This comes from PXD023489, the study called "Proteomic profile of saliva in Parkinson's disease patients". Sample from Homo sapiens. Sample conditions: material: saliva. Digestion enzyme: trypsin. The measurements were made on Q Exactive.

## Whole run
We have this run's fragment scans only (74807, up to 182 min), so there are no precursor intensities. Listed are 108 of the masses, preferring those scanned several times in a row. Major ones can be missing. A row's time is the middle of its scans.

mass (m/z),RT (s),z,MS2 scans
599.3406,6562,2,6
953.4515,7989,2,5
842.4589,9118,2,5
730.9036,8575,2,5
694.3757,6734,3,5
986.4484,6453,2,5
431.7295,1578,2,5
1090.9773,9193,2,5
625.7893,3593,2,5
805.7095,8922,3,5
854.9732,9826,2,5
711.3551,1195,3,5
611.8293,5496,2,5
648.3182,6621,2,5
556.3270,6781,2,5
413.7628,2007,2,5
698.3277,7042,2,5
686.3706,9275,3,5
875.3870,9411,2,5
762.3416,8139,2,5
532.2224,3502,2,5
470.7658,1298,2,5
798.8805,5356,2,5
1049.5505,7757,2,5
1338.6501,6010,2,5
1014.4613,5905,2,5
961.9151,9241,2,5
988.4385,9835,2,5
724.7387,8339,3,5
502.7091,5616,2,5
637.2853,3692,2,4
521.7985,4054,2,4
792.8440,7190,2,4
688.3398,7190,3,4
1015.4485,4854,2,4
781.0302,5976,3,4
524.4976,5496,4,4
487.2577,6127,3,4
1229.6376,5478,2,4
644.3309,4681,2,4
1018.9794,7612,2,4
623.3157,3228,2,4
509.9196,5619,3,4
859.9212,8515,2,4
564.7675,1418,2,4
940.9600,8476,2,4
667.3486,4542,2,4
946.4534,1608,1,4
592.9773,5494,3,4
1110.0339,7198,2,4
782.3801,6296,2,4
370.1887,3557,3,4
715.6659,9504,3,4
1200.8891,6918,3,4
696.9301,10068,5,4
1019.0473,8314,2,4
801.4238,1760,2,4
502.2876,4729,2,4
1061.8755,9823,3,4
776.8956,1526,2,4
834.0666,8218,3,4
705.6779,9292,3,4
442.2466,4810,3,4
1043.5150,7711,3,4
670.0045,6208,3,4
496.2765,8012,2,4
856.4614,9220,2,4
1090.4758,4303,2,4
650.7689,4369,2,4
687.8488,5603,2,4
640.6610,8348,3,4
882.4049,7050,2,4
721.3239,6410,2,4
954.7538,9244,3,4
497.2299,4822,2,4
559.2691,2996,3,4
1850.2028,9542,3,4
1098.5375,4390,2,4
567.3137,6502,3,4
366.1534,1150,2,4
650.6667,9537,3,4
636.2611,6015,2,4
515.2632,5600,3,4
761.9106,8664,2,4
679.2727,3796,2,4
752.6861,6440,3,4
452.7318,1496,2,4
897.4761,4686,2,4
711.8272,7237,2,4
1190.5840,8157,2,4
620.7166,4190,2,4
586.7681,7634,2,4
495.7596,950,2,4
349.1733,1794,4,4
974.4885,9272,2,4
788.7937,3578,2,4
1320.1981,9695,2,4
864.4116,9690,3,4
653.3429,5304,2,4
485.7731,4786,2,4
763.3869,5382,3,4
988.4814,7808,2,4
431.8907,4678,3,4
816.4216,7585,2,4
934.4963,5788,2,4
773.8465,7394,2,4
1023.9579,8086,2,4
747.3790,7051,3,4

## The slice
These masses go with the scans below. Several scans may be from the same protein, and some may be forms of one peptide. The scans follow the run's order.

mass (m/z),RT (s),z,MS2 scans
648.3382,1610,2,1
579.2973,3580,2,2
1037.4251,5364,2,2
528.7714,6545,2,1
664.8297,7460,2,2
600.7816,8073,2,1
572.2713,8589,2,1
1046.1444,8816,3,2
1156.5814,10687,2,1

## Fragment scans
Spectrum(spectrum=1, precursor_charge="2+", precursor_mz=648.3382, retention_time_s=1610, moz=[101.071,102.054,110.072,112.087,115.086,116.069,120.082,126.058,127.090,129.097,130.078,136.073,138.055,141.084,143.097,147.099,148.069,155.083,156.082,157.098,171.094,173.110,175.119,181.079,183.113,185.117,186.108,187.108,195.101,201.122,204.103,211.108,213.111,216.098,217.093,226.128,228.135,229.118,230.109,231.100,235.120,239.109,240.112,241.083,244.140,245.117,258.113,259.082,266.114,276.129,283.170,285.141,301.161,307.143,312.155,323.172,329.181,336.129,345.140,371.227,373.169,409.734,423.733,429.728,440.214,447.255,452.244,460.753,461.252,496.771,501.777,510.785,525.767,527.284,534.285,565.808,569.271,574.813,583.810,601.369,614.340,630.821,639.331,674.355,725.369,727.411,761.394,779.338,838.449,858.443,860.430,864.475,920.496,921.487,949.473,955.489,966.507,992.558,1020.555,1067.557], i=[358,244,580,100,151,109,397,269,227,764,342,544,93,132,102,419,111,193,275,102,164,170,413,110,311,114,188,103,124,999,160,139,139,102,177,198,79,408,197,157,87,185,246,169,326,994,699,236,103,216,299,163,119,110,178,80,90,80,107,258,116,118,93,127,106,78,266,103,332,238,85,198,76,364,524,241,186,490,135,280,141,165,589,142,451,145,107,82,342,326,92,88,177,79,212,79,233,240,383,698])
Fragment ions: y5 at 569.271; y5(2+) at 285.141; y6 at 725.369; y7 at 838.449; y8 at 966.507; y9 at 1067.557; y9(2+) at 534.285; y10(2+) at 583.810; b2 at 229.118; b6 at 727.411; b7 at 864.475; b8 at 921.487; b8(2+) at 461.252; b9 at 1020.555; b9(2+) at 510.785; b10(2+) at 574.813; y2-H2O at 258.113; y5-H2O(2+) at 276.129; y8-NH3 at 949.473; y9-NH3(2+) at 525.767; b2-H2O at 211.108; b3-H2O at 312.155; b4-H2O at 440.214; b7-H2O(2+) at 423.733; b8-H2O(2+) at 452.244; b9-H2O(2+) at 501.777; b10-H2O(2+) at 565.808; a1 at 102.054; a2 at 201.122; parent-H2O(2+) at 639.331; internal GV at 157.098; internal VQ at 228.135; internal VTQ at 329.181; imm(Q) at 101.071; imm(H) at 110.072; imm(R-NH3) at 112.087
Candidate: EVTQLRHGVQE
Conf.: 0.99
Lower-ranked matches: none
Protein: Keratin, type I cytoskeletal 9 (KRT9, P35527) (or a close relative)

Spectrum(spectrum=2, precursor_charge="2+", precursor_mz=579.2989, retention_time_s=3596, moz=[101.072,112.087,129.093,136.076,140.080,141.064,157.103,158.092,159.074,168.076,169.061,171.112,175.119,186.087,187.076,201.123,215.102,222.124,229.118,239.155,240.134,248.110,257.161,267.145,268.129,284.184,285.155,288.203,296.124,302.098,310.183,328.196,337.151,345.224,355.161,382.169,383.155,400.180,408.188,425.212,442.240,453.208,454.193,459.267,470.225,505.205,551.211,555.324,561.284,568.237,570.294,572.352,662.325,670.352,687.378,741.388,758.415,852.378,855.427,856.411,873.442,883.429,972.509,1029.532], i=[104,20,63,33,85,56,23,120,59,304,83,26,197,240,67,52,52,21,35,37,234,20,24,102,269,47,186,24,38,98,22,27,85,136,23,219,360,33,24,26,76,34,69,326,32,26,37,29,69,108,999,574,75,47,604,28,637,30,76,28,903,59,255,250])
Fragment ions: y1 at 175.119; y2 at 288.203; y3 at 345.224; y4 at 459.267; y5 at 572.352; y6 at 687.378; y7 at 758.415; y8 at 873.442; y9 at 972.509; y10 at 1029.532; b2 at 186.087; b3 at 285.155; b4 at 400.180; y3-NH3 at 328.196; y4-NH3 at 442.240; y5-NH3 at 555.324; y6-NH3 at 670.352; y7-NH3 at 741.388; y8-H2O at 855.427; y8-NH3 at 856.411; b2-H2O at 168.076; b2-NH3 at 169.061; b3-H2O at 267.145; b3-NH3 at 268.129; b4-H2O at 382.169; b4-NH3 at 383.155; b5-H2O at 453.208; b5-NH3 at 454.193; b6-H2O at 568.237; b9-H2O at 852.378; a1 at 101.072; a2 at 158.092; a3 at 257.161; parent-H2O(2+) at 570.294; internal GL at 171.112; internal DI-CO at 201.123; internal VD at 215.102; internal DI at 229.118; internal DAD at 302.098; imm(R-NH3) at 112.087
Candidate: QGVDADINGLR
Conf.: 0.99
Lower-ranked matches: none
Protein: Keratin, type I cytoskeletal 9 (KRT9, P35527) (or a close relative)

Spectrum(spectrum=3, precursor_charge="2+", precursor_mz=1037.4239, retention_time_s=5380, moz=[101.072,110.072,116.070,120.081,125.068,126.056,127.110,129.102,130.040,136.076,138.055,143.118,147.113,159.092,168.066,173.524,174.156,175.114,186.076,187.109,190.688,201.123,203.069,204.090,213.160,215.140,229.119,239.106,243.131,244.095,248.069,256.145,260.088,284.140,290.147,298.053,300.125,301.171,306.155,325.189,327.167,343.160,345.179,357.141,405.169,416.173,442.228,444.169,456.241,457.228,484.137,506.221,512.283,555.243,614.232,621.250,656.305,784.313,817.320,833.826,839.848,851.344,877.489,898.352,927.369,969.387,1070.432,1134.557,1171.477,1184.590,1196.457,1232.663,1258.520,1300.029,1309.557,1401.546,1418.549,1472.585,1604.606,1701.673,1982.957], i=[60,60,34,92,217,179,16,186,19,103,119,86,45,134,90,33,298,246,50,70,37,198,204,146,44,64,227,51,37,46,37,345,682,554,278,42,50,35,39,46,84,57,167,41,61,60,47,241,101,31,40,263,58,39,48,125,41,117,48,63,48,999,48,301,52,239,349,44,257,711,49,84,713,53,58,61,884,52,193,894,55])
Fragment ions: y2 at 290.147; y3 at 405.169; y4 at 506.221; y5 at 621.250; y6 at 784.313; y7 at 898.352; y8 at 969.387; y9 at 1070.432; y10 at 1171.477; y11 at 1258.520; y12 at 1418.549; y13 at 1604.606; y14 at 1701.673; y14(2+) at 851.344; b2 at 203.069; b3 at 260.088; b6 at 656.305; internal C(+57.02)S at 248.069; internal PW-CO at 256.145; internal PW at 284.140; internal PWC(+57.02) at 444.169; imm(Y) at 136.076; imm(W) at 159.092
Candidate: SDGLPWC(+57.02)STTANYDTDDR
Conf.: 0.99
Lower-ranked matches: none
Protein: Matrix metalloproteinase-9 (MMP9, P14780)

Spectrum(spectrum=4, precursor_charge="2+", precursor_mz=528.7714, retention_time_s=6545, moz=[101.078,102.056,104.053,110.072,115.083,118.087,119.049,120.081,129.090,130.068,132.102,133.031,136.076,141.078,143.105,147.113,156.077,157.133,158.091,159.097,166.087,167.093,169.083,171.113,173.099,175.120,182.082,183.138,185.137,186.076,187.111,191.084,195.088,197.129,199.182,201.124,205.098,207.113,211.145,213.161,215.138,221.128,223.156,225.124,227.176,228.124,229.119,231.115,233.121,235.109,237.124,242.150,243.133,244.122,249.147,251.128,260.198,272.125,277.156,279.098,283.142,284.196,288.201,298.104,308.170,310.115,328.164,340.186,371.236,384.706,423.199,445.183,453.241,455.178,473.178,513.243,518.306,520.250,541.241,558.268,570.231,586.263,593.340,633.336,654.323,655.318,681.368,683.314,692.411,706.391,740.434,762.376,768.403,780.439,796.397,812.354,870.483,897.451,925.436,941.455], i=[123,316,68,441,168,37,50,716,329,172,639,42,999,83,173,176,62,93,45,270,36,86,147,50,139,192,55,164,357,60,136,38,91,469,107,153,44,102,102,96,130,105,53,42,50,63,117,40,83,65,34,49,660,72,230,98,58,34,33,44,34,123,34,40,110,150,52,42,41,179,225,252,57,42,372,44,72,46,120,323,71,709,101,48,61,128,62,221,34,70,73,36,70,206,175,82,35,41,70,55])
Fragment ions: y1 at 132.102; b2 at 279.098; b4 at 473.178; b5 at 586.263; b6 at 683.314; b7 at 796.397; b8 at 925.436; y2-H2O at 243.133; a4 at 445.183; a5 at 558.268; a6 at 655.318; a7 at 768.403; a8 at 897.451; internal GHL at 308.170; internal DGH at 310.115; internal PIE at 340.186; internal DGHL at 423.199; imm(E) at 102.056; imm(H) at 110.072; imm(Y) at 136.076
Candidate: YDGHLPIEI
Conf.: 0.98
Lower-ranked matches: none
Protein: Nicotinamide phosphoribosyltransferase (NAMPT, P43490)

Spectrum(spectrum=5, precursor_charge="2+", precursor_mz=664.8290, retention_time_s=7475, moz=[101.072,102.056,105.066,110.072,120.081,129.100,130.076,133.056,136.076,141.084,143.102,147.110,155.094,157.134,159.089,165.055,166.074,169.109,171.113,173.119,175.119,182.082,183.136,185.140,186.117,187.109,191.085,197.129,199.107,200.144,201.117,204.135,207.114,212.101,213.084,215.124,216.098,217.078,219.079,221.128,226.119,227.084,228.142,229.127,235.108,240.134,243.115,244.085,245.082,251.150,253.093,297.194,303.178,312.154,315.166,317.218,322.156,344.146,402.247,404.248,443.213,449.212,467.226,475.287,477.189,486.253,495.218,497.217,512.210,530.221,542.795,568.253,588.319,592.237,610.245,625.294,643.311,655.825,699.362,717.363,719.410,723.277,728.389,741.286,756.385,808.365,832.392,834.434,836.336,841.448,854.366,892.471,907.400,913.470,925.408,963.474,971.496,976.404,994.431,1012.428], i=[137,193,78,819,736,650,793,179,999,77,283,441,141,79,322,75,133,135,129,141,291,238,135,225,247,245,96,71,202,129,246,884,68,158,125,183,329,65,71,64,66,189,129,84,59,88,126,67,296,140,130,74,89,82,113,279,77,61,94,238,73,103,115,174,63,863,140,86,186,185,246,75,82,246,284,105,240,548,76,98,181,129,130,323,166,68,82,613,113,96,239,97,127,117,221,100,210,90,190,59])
Fragment ions: y1 at 147.110; y2 at 204.135; y3 at 317.218; y4 at 404.248; y5 at 475.287; y7 at 719.410; y8 at 834.434; y9 at 971.496; y9(2+) at 486.253; y10(2+) at 542.795; b4 at 495.218; b5 at 610.245; b6 at 741.286; b7 at 854.366; b8 at 925.408; b9 at 1012.428; y2-NH3 at 187.109; b5-H2O at 592.237; b6-H2O at 723.277; b8-H2O at 907.400; b9-H2O at 994.431; a1 at 102.056; a2 at 217.078; a4 at 467.226; parent-H2O(2+) at 655.825; internal LHDM at 497.217; imm(H) at 110.072
Candidate: EDLHDMLASLGK
Conf.: 0.99
Lower-ranked matches: none
Protein: Myosin regulatory light chain 12A (MYL12A, P19105) (or a close relative)

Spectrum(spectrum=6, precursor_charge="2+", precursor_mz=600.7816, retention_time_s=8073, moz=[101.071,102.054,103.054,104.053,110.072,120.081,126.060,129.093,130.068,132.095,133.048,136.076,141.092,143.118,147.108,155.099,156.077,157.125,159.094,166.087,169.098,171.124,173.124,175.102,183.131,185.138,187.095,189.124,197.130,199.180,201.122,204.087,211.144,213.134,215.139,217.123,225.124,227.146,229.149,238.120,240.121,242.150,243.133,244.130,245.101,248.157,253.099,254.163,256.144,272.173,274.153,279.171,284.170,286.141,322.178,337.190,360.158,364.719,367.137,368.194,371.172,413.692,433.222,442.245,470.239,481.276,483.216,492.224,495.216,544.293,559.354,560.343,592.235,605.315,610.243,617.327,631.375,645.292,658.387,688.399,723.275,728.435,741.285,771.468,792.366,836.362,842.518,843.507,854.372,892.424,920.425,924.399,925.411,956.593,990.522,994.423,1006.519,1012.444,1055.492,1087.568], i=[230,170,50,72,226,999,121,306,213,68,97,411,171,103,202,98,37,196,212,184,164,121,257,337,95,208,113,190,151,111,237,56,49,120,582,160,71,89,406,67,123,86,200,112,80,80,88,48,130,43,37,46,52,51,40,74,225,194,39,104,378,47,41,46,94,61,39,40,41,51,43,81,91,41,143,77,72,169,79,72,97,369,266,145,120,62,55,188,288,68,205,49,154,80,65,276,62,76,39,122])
Against scan 5, the neutral mass is about 128.09 Da lighter. The peaks in common include scan 5's b4, b5, b6, b7, b8 and b9. Moved by the same mass: that scan's y3 to 189.124 (y2 here).
Fragment ions: y2 at 189.124; b4 at 495.216; b5 at 610.243; b6 at 741.285; b7 at 854.372; b8 at 925.411; b9 at 1012.444; b5-H2O at 592.235; b6-H2O at 723.275; b7-H2O at 836.362; b9-H2O at 994.423; a1 at 102.054; imm(M) at 104.053; imm(H) at 110.072
Candidate: EDLHDMLASLG
Conf.: 0.80
Lower-ranked matches: something else, probability 0.20
Protein: Myosin regulatory light chain 12A (MYL12A, P19105) (or a close relative), if the peptide is right

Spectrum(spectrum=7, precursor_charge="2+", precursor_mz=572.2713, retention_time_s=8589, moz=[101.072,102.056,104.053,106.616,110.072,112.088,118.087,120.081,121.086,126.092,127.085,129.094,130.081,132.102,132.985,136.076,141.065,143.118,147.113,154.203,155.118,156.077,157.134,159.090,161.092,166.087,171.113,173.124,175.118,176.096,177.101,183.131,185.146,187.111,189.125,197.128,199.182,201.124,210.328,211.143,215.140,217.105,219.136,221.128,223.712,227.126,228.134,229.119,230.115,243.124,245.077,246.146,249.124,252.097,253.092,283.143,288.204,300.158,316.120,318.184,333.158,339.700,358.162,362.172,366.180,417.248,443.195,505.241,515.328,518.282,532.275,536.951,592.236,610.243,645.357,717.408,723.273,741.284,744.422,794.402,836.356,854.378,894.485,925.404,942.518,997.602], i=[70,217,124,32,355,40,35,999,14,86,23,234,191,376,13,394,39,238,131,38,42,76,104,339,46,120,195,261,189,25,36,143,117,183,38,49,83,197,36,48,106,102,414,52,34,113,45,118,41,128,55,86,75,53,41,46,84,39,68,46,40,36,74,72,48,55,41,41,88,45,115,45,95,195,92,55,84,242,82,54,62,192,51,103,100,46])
Relative to scan 5, the neutral mass is about 185.12 Da lighter. The peaks in common include scan 5's b5, b6, b7 and b8. Shifted by that mass: scan 5's y3 to 132.102 (y1 here), y4 to 219.136 (y2 here).
Fragment ions: y1 at 132.102; y2 at 219.136; b2 at 245.077; b3 at 358.162; b5 at 610.243; b6 at 741.284; b7 at 854.378; b8 at 925.404; y2-H2O at 201.124; b5-H2O at 592.236; b6-H2O at 723.273; b7-H2O at 836.356; a1 at 102.056; internal DLH at 366.180; imm(M) at 104.053; imm(H) at 110.072
Candidate: EDLHDMLASL
Conf.: 0.99
Lower-ranked matches: none
Protein: Myosin regulatory light chain 12A (MYL12A, P19105) (or a close relative)

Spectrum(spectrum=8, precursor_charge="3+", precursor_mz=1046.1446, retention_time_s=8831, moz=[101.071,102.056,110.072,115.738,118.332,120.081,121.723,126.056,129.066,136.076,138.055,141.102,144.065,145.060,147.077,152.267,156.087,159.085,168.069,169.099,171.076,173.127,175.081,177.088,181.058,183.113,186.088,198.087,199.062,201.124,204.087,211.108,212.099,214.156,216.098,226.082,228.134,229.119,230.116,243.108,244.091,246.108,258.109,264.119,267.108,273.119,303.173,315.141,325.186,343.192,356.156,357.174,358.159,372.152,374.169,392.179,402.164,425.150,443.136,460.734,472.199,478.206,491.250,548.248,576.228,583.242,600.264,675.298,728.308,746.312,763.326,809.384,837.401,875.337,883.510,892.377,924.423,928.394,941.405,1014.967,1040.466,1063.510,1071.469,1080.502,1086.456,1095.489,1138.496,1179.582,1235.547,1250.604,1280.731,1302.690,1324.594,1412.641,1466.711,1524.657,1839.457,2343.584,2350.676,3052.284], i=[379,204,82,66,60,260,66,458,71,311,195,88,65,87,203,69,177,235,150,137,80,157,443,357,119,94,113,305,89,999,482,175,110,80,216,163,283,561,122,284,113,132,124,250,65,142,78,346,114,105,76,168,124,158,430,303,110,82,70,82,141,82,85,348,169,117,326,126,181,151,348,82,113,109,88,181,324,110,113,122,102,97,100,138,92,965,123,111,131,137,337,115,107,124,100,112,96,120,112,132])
Fragment ions: y2 at 177.088; y3 at 264.119; y4 at 392.179; y5 at 491.250; y16(2+) at 837.401; b2 at 229.119; b3 at 358.159; b4 at 472.199; b5 at 600.264; b6 at 763.326; b7 at 892.377; y3-H2O at 246.108; y4-H2O at 374.169; y20-H2O(2+) at 1063.510; y24-NH3(2+) at 1324.594; b2-H2O at 211.108; b5-NH3 at 583.242; b6-NH3 at 746.312; b7-NH3 at 875.337; a2 at 201.124; parent-NH3(3+) at 1040.466; internal SGQ at 273.119; internal ENQ at 372.152; internal SGQE at 402.164; imm(Q) at 101.071; imm(E) at 102.056; imm(H) at 110.072; imm(Y) at 136.076
Candidate: DIENQYETQITQIEHEVSSSGQEVQSSA
Conf.: 0.90
Lower-ranked matches: none
Protein: Keratin, type I cytoskeletal 9 (KRT9, P35527) (or a close relative)

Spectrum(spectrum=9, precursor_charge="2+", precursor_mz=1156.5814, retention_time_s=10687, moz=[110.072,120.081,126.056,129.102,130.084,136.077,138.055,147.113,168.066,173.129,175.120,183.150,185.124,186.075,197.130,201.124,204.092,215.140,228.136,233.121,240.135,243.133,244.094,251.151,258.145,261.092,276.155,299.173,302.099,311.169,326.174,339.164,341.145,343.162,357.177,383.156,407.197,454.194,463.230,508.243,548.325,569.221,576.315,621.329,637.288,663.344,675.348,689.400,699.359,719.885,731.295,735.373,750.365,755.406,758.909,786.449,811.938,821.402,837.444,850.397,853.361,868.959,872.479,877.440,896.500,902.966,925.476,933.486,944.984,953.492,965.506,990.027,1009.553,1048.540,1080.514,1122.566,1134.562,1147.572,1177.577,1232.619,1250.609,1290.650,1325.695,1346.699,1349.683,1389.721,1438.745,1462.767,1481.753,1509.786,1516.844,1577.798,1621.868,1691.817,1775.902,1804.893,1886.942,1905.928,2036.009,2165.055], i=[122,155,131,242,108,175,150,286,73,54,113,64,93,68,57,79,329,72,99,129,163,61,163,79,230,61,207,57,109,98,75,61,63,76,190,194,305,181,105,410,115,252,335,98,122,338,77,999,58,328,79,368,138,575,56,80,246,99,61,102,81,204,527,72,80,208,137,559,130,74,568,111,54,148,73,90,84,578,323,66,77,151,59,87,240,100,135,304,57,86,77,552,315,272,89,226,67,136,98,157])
Fragment ions: y1 at 147.113; y2 at 276.155; y3 at 407.197; y4 at 508.243; y5 at 621.329; y6 at 735.373; y7 at 850.397; y11 at 1346.699; y13(2+) at 758.909; y15(2+) at 872.479; y17(2+) at 965.506; b4 at 383.156; b5 at 454.194; b6 at 569.221; b9 at 853.361; b11 at 1122.566; b12 at 1250.609; b13 at 1349.683; b13(2+) at 675.348; b14 at 1462.767; b15 at 1577.798; b16 at 1691.817; b17(2+) at 902.966; b18(2+) at 953.492; y1-H2O at 129.102; y1-NH3 at 130.084; y2-H2O at 258.145; b12-H2O at 1232.619; b18-NH3(2+) at 944.984; a3 at 240.135; parent-H2O(2+) at 1147.572; internal LT-H2O at 197.130; internal LT at 215.140; internal IN at 228.136; internal ME at 261.092; internal DAD at 302.099; internal DIN at 343.162
Candidate: (-17.03)-QGVDADINGLRQVLDNLTMEK
Conf.: 0.99
Lower-ranked matches: none
Protein: Keratin, type I cytoskeletal 9 (KRT9, P35527) (or a close relative)

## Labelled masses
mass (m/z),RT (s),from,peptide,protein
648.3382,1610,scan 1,EVTQLRHGVQE,KRT9 (or a close relative)
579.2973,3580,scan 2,QGVDADINGLR,KRT9 (or a close relative)
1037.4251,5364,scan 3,SDGLPWC(+57.02)STTANYDTDDR,MMP9
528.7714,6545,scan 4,YDGHLPIEI,NAMPT
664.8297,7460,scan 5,EDLHDMLASLGK,MYL12A (or a close relative)
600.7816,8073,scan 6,EDLHDMLASLG (uncertain),"MYL12A (or a close relative), if the peptide is right"
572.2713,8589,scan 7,EDLHDMLASL,MYL12A (or a close relative)
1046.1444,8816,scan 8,DIENQYETQITQIEHEVSSSGQEVQSSA,KRT9 (or a close relative)
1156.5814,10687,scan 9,(-17.03)-QGVDADINGLRQVLDNLTMEK,KRT9 (or a close relative)

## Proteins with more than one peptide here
- Scans 1, 2, 8 and 9: 4 peptides of Keratin, type I cytoskeletal 9 (KRT9, P35527). These scans cover residues 251-271, 340-367 and 369-379 of its 623 residues.
- Scans 5 and 7: 2 peptides of Myosin regulatory light chain 12A (MYL12A, P19105). These scans cover residues 51-62 of its 171 residues. Each could also come from a close relative. Scan 6 may belong here too.